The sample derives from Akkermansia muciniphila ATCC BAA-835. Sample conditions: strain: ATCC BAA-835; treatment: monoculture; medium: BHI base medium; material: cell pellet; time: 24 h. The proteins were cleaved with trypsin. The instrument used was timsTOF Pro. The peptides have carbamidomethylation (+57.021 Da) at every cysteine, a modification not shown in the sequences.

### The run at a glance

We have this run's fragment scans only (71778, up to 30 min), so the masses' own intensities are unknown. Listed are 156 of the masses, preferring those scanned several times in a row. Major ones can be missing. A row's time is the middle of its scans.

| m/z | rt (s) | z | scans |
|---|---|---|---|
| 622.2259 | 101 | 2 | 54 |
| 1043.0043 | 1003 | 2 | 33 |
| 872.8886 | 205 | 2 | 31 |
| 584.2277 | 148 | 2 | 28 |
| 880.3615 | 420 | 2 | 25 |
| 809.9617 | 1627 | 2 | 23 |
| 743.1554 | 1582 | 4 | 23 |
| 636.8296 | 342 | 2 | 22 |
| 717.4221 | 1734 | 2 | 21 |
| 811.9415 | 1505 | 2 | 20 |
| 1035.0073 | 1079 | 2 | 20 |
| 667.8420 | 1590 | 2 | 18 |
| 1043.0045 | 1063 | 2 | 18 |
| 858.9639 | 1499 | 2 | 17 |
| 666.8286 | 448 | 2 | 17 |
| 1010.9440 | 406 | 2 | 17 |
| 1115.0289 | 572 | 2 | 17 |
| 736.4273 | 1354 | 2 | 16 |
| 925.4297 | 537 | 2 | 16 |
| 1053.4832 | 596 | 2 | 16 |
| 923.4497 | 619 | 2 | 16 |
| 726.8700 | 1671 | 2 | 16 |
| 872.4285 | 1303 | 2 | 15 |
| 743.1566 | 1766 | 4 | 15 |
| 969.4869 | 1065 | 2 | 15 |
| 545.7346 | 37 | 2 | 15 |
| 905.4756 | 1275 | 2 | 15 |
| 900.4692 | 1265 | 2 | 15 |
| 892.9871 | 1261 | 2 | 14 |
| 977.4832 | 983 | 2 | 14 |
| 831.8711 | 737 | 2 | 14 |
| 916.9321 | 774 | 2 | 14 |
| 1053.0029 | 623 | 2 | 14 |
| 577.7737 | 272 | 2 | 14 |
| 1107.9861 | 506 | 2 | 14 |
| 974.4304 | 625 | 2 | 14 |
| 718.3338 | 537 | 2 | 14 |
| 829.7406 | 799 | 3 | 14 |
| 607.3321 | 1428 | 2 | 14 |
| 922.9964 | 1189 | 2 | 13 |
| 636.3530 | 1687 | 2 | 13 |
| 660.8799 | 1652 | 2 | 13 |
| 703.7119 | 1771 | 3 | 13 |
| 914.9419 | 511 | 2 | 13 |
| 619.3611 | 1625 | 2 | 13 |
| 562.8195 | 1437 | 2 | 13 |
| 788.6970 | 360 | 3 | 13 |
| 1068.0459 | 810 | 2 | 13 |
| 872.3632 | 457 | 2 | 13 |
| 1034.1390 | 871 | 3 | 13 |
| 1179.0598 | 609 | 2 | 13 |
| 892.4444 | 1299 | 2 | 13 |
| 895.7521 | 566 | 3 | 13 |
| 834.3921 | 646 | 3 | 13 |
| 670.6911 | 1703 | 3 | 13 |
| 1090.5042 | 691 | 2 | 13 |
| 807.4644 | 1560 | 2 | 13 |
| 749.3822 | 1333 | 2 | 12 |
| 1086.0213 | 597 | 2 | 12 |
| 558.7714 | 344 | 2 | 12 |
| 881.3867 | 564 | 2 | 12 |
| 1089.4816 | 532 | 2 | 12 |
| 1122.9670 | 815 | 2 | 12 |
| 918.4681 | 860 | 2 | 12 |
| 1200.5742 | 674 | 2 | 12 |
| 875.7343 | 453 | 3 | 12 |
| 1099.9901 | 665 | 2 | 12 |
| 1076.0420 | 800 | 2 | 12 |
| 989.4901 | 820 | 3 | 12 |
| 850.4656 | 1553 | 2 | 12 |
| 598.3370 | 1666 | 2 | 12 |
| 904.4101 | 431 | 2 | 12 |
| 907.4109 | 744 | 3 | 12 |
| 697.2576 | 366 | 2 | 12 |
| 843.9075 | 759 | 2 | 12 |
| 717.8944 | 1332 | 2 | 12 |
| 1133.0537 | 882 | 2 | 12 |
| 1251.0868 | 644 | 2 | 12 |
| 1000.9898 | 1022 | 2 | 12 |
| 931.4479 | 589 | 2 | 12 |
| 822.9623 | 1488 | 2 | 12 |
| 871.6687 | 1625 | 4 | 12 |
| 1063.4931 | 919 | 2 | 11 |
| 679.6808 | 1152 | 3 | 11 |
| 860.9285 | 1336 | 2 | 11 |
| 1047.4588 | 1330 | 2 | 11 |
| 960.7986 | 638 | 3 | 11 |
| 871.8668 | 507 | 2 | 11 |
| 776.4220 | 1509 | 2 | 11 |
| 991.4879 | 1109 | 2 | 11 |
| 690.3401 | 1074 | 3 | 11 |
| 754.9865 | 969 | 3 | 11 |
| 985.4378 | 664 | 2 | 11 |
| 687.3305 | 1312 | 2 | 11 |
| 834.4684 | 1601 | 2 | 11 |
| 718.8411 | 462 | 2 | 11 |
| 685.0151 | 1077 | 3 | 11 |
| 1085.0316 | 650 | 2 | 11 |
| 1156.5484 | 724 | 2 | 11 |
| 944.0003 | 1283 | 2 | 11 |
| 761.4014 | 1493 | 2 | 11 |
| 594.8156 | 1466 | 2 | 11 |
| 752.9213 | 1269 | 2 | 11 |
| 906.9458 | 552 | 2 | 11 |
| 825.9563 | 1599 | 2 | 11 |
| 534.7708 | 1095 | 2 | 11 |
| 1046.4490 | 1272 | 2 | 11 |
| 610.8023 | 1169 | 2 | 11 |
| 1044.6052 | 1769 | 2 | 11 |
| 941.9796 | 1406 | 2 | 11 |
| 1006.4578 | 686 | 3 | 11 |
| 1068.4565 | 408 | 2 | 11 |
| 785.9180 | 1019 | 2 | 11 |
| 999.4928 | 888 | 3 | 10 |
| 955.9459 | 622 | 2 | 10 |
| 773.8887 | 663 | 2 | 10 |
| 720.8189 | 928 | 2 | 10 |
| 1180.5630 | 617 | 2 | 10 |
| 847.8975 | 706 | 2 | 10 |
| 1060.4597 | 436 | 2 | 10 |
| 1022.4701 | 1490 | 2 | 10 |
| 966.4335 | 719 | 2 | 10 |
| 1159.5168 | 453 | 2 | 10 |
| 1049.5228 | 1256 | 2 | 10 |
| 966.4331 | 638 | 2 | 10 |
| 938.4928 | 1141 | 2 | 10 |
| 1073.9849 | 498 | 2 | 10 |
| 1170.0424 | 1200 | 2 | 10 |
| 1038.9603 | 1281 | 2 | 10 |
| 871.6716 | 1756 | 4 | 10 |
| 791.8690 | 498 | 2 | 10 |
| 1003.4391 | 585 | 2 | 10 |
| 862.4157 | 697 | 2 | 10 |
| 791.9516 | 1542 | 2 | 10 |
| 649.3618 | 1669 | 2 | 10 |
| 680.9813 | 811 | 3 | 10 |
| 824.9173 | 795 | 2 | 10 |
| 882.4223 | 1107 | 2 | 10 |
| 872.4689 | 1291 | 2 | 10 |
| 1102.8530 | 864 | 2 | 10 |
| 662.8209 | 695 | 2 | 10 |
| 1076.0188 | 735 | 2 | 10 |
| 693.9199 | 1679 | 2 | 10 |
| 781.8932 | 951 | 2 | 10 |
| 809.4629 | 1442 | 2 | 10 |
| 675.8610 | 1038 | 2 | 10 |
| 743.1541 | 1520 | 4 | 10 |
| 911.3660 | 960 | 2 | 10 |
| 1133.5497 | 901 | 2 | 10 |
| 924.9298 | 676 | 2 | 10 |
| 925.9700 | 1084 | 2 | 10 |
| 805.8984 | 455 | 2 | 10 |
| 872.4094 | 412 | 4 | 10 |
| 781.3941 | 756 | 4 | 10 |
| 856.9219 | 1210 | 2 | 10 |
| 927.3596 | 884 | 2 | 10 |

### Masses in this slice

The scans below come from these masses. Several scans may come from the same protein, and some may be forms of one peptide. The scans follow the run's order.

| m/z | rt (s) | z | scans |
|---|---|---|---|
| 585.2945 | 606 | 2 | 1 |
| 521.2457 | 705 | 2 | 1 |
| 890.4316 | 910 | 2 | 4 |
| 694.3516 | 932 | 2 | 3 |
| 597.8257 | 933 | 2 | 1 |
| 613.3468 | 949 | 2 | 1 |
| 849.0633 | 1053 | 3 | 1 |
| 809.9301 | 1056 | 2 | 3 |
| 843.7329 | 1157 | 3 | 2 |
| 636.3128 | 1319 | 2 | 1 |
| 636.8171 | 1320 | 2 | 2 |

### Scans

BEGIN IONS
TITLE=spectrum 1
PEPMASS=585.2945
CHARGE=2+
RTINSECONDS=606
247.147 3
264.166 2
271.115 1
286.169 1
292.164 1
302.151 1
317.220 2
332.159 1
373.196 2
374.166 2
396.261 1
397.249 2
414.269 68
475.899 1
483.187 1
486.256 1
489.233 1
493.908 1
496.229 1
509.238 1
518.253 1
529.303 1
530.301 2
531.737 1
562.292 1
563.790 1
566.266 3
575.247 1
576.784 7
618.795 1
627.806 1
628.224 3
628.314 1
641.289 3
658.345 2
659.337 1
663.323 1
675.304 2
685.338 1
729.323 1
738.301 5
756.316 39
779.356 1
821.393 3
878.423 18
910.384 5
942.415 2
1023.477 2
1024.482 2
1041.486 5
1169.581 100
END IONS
Fragment assignments: 317.220 -> y(3); 414.269 -> y(4); 529.303 -> y(5); 658.345 -> y(6); 821.393 -> y(7); 878.423 -> y(8); 1041.486 -> y(9); 292.164 -> b(2); 641.289 -> b(5); 756.316 -> b(6); 910.384 -> b(8); 1023.477 -> b(9); 396.261 -> y(4)-H2O; 397.249 -> y(4)-NH3; 332.159 -> b(3)-NH3; 738.301 -> b(6)-H2O; 264.166 -> a(2); 576.784 -> parent-NH3++; 1169.581 -> parent; 1024.482 -> b(9) isotope
Candidates:
* KYGYEDPGLK: confident

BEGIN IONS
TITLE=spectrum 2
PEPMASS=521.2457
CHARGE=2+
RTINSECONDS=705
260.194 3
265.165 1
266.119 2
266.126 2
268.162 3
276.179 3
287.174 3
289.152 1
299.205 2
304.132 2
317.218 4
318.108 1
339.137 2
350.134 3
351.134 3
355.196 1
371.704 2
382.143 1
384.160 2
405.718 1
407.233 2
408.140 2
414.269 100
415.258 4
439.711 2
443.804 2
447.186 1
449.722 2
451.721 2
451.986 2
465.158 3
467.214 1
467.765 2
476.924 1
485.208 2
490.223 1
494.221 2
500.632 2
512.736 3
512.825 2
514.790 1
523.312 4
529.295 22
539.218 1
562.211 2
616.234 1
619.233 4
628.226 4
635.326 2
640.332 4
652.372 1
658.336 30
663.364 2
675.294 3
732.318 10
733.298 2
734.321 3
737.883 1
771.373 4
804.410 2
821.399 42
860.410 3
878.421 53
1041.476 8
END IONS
Against scan 1, this peptide measures about 128.10 Da lighter. Recurring here: that scan's y(3), y(4), y(5), y(6), y(7) and y(8). Shifted by that mass: scan 1's b(6) to 628.226 (b(5) here).
Fragment assignments: 260.194 -> y(2); 317.218 -> y(3); 414.269 -> y(4); 529.295 -> y(5); 658.336 -> y(6); 821.399 -> y(7); 878.421 -> y(8); 439.711 -> y(8)++; 384.160 -> b(3); 628.226 -> b(5); 299.205 -> y(3)-H2O; 640.332 -> y(6)-H2O; 860.410 -> y(8)-H2O; 512.736 -> parent-NH3++; 1041.476 -> parent; 268.162 -> int(PGL); 350.134 -> int(GYE); 408.140 -> int(YED); 465.158 -> int(GYED)
Candidates:
* YGYEDPGLK: confident

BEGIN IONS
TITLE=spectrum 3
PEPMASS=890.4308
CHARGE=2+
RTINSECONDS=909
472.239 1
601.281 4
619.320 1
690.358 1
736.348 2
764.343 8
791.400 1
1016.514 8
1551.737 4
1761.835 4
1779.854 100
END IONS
Fragment assignments: 472.239 -> b(4); 601.281 -> b(5); 1779.854 -> parent
Candidates:
* KDDLEQFDLVVGMDR: tentative

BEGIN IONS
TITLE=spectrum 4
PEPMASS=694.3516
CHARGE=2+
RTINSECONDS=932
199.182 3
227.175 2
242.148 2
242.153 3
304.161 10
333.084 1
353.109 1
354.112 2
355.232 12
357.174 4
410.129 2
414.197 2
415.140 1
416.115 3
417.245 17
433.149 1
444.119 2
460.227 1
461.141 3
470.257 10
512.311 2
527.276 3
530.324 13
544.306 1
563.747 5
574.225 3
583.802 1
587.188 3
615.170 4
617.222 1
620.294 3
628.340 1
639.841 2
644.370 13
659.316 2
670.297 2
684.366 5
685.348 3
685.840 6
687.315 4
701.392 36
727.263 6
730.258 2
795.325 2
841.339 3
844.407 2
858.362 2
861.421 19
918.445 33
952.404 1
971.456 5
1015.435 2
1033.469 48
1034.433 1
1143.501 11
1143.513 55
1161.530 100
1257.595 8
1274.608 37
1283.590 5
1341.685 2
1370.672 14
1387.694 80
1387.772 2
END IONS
Fragment assignments: 304.161 -> y(2); 417.245 -> y(3); 530.324 -> y(4); 644.370 -> y(5); 701.392 -> y(6); 861.421 -> y(7); 918.445 -> y(8); 1033.469 -> y(9); 1161.530 -> y(10); 1274.608 -> y(11); 227.175 -> b(2); 355.232 -> b(3); 470.257 -> b(4); 527.276 -> b(5); 687.315 -> b(6); 971.456 -> b(9); 512.311 -> y(4)-H2O; 684.366 -> y(6)-NH3; 1143.513 -> y(10)-H2O; 1257.595 -> y(11)-NH3; 841.339 -> b(8)-NH3; 199.182 -> a(2); 659.316 -> a(6); 685.348 -> parent-H2O++; 685.840 -> parent-NH3++; 1387.694 -> parent; 242.148 -> int(LQ); 333.084 -> int(DGC); 357.174 -> int(LQD); 414.197 -> int(LQDG); 461.141 -> int(QDGC)
Candidates:
* LLQDGCGNLLER: confident

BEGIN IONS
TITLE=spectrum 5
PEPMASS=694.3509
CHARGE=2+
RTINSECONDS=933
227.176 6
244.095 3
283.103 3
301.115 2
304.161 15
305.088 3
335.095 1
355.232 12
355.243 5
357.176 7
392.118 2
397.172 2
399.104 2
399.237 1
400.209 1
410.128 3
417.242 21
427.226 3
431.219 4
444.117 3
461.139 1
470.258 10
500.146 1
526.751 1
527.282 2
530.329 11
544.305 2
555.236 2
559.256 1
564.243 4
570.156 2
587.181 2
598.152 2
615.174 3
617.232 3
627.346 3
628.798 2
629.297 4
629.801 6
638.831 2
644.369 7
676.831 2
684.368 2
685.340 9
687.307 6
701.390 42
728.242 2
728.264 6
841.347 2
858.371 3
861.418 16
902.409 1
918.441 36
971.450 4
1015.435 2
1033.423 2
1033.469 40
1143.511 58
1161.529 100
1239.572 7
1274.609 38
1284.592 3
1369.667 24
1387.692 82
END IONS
Same precursor as scan 4 and at about the same time. Recurring here: scan 4's y(4), y(5), y(6), y(7), y(8), y(9), y(10) and y(11).
Fragment assignments: 304.161 -> y(2); 417.242 -> y(3); 530.329 -> y(4); 644.369 -> y(5); 701.390 -> y(6); 861.418 -> y(7); 431.219 -> y(7)++; 918.441 -> y(8); 1033.469 -> y(9); 1161.529 -> y(10); 1274.609 -> y(11); 227.176 -> b(2); 355.232 -> b(3); 470.258 -> b(4); 527.282 -> b(5); 687.307 -> b(6); 858.371 -> b(8); 971.450 -> b(9); 399.237 -> y(3)-H2O; 627.346 -> y(5)-NH3; 684.368 -> y(6)-NH3; 1143.511 -> y(10)-H2O; 628.798 -> y(11)-H2O++; 629.297 -> y(11)-NH3++; 841.347 -> b(8)-NH3; 685.340 -> parent-H2O++; 1387.692 -> parent; 301.115 -> int(QDG); 357.176 -> int(LQD); 461.139 -> int(QDGC); 629.801 -> y(11)-NH3++ isotope
Candidates:
* LLQDGCGNLLER: confident

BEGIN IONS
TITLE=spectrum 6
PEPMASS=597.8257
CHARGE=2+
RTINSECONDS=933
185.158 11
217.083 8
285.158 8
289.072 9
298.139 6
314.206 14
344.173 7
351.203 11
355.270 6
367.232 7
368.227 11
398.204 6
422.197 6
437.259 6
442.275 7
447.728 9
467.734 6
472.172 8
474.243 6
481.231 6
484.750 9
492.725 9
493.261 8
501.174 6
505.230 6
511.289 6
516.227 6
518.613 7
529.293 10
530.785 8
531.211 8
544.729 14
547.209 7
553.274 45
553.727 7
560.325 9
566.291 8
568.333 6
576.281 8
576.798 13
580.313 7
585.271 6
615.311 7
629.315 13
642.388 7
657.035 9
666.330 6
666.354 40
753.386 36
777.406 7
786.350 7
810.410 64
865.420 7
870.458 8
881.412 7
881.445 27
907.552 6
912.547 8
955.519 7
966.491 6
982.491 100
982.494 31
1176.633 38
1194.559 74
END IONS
Fragment assignments: 553.274 -> y(5); 666.354 -> y(6); 753.386 -> y(7); 810.410 -> y(8); 881.445 -> y(9); 982.494 -> y(10); 314.206 -> b(3); 529.293 -> b(6); 642.388 -> b(7); 367.232 -> b(4)-H2O; 511.289 -> b(6)-H2O
Candidates:
* IVTAGSLSGFSR: confident

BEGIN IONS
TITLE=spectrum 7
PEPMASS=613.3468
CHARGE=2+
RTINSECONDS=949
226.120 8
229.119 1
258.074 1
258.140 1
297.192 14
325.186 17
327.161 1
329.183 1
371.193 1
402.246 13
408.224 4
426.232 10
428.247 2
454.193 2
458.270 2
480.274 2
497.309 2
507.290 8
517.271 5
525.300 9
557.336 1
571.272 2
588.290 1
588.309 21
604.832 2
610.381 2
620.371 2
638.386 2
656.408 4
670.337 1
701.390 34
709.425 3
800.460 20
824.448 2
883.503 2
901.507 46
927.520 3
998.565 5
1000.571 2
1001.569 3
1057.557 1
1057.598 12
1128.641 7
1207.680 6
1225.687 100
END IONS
Fragment assignments: 402.246 -> y(4); 517.271 -> y(5); 588.309 -> y(6); 701.390 -> y(7); 800.460 -> y(8); 901.507 -> y(9); 1000.571 -> y(10); 1057.598 -> y(11); 1128.641 -> y(12); 226.120 -> b(3); 325.186 -> b(4); 426.232 -> b(5); 525.300 -> b(6); 638.386 -> b(7); 709.425 -> b(8); 824.448 -> b(9); 883.503 -> y(9)-H2O; 408.224 -> b(5)-H2O; 507.290 -> b(6)-H2O; 620.371 -> b(7)-H2O; 297.192 -> a(4); 497.309 -> a(6); 604.832 -> parent-NH3++; 1225.687 -> parent; 329.183 -> int(AGVT)
Candidates:
* PAGVTVIADGGIR: fairly confident
Apparently also in the isolation window: VEAGDVVVSVRP/2 at m/z 613.84, with 229.119 -> b(2); 458.270 -> y(4); 557.336 -> y(5); 571.272 -> b(6); 656.408 -> y(6); 670.337 -> b(7); 927.520 -> y(9); 998.565 -> y(10)

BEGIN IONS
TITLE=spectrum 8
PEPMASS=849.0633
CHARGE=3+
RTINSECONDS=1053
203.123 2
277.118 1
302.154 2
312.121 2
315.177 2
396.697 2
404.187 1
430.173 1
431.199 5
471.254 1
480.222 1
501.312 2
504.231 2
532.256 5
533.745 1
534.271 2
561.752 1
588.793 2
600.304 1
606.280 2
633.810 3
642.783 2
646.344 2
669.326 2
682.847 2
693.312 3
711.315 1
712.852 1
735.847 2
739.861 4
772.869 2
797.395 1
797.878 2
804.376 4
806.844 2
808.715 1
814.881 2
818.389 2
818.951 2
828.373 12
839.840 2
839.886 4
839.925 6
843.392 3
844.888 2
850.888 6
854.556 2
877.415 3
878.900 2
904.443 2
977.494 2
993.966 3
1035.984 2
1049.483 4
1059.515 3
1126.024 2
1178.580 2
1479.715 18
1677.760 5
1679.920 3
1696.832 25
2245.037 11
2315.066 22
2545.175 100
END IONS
Fragment assignments: 532.256 -> y(4); 396.697 -> y(6)++; 504.231 -> y(9)++; 561.752 -> y(10)++; 993.966 -> y(18)++; 2315.066 -> y(21); 302.154 -> b(3); 431.199 -> b(4); 877.415 -> b(17)++; 1035.984 -> b(20)++; 1049.483 -> y(19)-NH3++; 804.376 -> b(15)-H2O++; 839.886 -> b(16)-H2O++; 203.123 -> a(2); 843.392 -> parent-NH3+++; 2545.175 -> parent
Candidates:
* MVAEQGLEHLVESDSAGM[+15.9949]IGYHR: fairly confident

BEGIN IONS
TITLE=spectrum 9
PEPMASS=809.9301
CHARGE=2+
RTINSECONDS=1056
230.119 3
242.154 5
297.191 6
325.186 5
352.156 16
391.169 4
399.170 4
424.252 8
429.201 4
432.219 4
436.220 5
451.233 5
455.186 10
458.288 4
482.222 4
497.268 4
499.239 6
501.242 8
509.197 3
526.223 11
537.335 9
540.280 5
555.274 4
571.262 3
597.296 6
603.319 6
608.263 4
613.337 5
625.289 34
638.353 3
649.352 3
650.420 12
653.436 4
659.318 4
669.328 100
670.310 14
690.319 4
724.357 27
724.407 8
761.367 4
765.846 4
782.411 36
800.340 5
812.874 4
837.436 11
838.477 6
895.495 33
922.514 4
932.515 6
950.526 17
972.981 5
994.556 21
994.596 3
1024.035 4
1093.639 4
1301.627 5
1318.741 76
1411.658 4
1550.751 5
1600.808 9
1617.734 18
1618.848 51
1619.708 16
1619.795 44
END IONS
Fragment assignments: 501.242 -> y(4); 669.328 -> y(6); 782.411 -> y(7); 895.495 -> y(8); 994.556 -> y(9); 1093.639 -> y(10); 1318.741 -> y(13); 455.186 -> b(5); 526.223 -> b(6); 625.289 -> b(7); 724.357 -> b(8); 837.436 -> b(9); 950.526 -> b(10); 509.197 -> b(6)-NH3; 608.263 -> b(7)-NH3; 932.515 -> b(10)-H2O; 597.296 -> a(7); 1618.848 -> parent; 325.186 -> int(PGAV); 424.252 -> int(PGAVV); 537.335 -> int(PGAVVL)
Candidates:
* GDQPGAVVLLPADNPR: confident

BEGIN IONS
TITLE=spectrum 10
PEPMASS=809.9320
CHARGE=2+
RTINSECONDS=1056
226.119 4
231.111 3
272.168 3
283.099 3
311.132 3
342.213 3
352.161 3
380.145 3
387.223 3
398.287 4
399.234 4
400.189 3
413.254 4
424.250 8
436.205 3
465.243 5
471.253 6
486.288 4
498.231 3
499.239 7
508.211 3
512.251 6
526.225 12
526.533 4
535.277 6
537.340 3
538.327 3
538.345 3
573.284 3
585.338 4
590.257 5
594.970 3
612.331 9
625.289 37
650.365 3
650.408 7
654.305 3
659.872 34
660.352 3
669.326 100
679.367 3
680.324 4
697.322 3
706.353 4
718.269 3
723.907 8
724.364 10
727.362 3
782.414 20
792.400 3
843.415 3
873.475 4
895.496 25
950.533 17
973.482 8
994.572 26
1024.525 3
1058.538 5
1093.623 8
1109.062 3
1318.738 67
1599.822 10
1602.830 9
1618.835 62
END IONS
Same precursor as scan 9 and at about the same time. The peaks in common include scan 9's b(8), b(10), y(6), y(7), y(8), y(9), y(10) and y(13).
Fragment assignments: 272.168 -> y(2); 669.326 -> y(6); 782.414 -> y(7); 895.496 -> y(8); 994.572 -> y(9); 1093.623 -> y(10); 1318.738 -> y(13); 659.872 -> y(13)++; 723.907 -> y(14)++; 526.225 -> b(6); 625.289 -> b(7); 724.364 -> b(8); 950.533 -> b(10); 538.327 -> y(10)-H2O++; 283.099 -> b(3)-H2O; 508.211 -> b(6)-H2O; 706.353 -> b(8)-H2O; 498.231 -> a(6); 226.119 -> int(QP); 537.340 -> int(PGAVVL)
Candidates:
* GDQPGAVVLLPADNPR: confident

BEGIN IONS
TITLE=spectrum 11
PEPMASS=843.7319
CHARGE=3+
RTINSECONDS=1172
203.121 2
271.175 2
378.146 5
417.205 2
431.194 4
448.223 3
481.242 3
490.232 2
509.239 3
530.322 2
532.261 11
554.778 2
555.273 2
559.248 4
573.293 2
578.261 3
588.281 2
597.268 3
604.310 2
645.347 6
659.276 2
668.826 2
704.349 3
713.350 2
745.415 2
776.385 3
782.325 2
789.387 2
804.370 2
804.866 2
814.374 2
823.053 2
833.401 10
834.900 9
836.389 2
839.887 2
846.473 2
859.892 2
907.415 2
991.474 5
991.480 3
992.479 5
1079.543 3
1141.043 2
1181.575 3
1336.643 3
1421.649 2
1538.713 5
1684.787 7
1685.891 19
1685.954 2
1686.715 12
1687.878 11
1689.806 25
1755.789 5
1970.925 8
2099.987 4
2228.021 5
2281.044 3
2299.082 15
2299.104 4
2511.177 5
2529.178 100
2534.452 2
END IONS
Against scan 8, this peptide measures about 15.99 Da lighter. The peaks in common include that scan's b(4) and y(4). Moved by the same mass: that scan's y(21) to 2299.082.
Fragment assignments: 532.261 -> y(4); 645.347 -> y(5); 776.385 -> y(6); 833.401 -> y(7); 417.205 -> y(7)++; 991.480 -> y(9); 597.268 -> y(11)++; 1421.649 -> y(13); 836.389 -> y(15)++; 1970.925 -> y(18); 2228.021 -> y(20); 2299.082 -> y(21); 431.194 -> b(4); 559.248 -> b(5); 554.778 -> b(10)++; 604.310 -> b(11)++; 1336.643 -> b(12); 668.826 -> b(12)++; 1538.713 -> b(14); 2281.044 -> y(21)-H2O; 1141.043 -> y(21)-H2O++; 804.370 -> b(15)-H2O++; 804.866 -> b(15)-NH3++; 839.887 -> b(16)-H2O++; 203.121 -> a(2); 2529.178 -> parent
Candidates:
* MVAEQGLEHLVESDSAGMIGYHR: confident

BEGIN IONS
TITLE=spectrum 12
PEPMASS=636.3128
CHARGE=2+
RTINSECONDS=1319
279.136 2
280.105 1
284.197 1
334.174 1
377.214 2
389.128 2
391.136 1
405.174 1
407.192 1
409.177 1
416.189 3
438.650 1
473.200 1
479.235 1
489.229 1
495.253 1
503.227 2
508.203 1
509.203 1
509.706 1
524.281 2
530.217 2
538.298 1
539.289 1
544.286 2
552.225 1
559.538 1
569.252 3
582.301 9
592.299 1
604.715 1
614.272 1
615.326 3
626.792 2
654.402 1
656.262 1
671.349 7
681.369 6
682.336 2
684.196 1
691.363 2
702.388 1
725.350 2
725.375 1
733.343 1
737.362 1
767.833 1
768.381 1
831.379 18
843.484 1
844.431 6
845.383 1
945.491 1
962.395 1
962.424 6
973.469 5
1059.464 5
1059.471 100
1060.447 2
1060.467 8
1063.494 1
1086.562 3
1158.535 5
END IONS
Fragment assignments: 377.214 -> y(3); 524.281 -> y(4); 671.349 -> y(5); 831.379 -> y(6); 416.189 -> y(6)++; 962.424 -> y(7); 1059.471 -> y(8); 1158.535 -> y(9); 407.192 -> y(6)-H2O++; 473.200 -> y(7)-NH3++; 389.128 -> int(PMC); 1060.467 -> y(8) isotope
Candidates:
* IVPMCFFTTR: confident
Apparently also in the isolation window: SVLEYVPYFR/2 at m/z 636.83, with 582.301 -> y(4); 592.299 -> b(5); 681.369 -> y(5); 691.363 -> b(6); 844.431 -> y(6); 973.469 -> y(7); 1086.562 -> y(8)

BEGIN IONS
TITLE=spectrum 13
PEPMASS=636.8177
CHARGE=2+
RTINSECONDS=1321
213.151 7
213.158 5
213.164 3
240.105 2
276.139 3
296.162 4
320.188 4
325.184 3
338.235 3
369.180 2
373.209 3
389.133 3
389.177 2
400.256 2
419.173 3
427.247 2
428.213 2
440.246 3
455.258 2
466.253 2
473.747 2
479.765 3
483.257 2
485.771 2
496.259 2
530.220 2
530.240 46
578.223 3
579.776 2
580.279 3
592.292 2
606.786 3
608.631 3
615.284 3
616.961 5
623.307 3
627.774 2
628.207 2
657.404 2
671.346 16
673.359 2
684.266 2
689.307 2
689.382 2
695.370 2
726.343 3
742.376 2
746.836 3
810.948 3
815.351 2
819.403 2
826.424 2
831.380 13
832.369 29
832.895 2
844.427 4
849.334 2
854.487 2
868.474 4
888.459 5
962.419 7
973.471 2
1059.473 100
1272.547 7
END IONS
Fragment assignments: 671.346 -> y(5); 831.380 -> y(6); 962.419 -> y(7); 1059.473 -> y(8); 530.240 -> y(8)++; 579.776 -> y(9)++; 213.158 -> b(2); 389.133 -> int(PMC); 580.279 -> y(9)++ isotope
Candidates:
* IVPMCFFTTR via the M+1 peak: confident

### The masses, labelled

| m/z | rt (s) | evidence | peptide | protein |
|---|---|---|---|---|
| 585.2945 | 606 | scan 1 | KYGYEDPGLK | Protein tyrosine phosphatase (B2UQ37) |
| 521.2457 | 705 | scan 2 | YGYEDPGLK | Protein tyrosine phosphatase (B2UQ37) |
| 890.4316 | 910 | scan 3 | KDDLEQFDLVVGMDR (uncertain) | a variant or close relative of Protein tyrosine phosphatase (B2UQ37), if the peptide is right |
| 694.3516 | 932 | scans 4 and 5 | LLQDGCGNLLER | Protein tyrosine phosphatase (B2UQ37) |
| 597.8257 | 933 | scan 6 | IVTAGSLSGFSR | TonB C-terminal domain-containing protein (B2UMS1) |
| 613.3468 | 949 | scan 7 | PAGVTVIADGGIR | - |
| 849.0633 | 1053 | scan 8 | MVAEQGLEHLVESDSAGM[+15.9949]IGYHR | Protein tyrosine phosphatase (B2UQ37) |
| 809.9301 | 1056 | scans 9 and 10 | GDQPGAVVLLPADNPR | TonB C-terminal domain-containing protein (B2UMS1) |
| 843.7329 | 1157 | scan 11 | MVAEQGLEHLVESDSAGMIGYHR | Protein tyrosine phosphatase (B2UQ37) |
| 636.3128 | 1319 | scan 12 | IVPMCFFTTR | Protein tyrosine phosphatase (B2UQ37) |
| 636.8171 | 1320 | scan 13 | IVPMCFFTTR via the M+1 peak | Protein tyrosine phosphatase (B2UQ37) |

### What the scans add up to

- Scans 1, 2, 4, 5, 8, 11, 12 and 13: 5 peptides of Protein tyrosine phosphatase (Amuc_0736, B2UQ37). These scans cover residues 30-52, 66-75, 114-123 and 146-157 of its 164 residues. Scan 3 may belong here too.
- Scans 6, 9 and 10: 2 peptides of TonB C-terminal domain-containing protein (Amuc_0285, B2UMS1). These scans cover residues 61-76 and 175-186 of its 254 residues.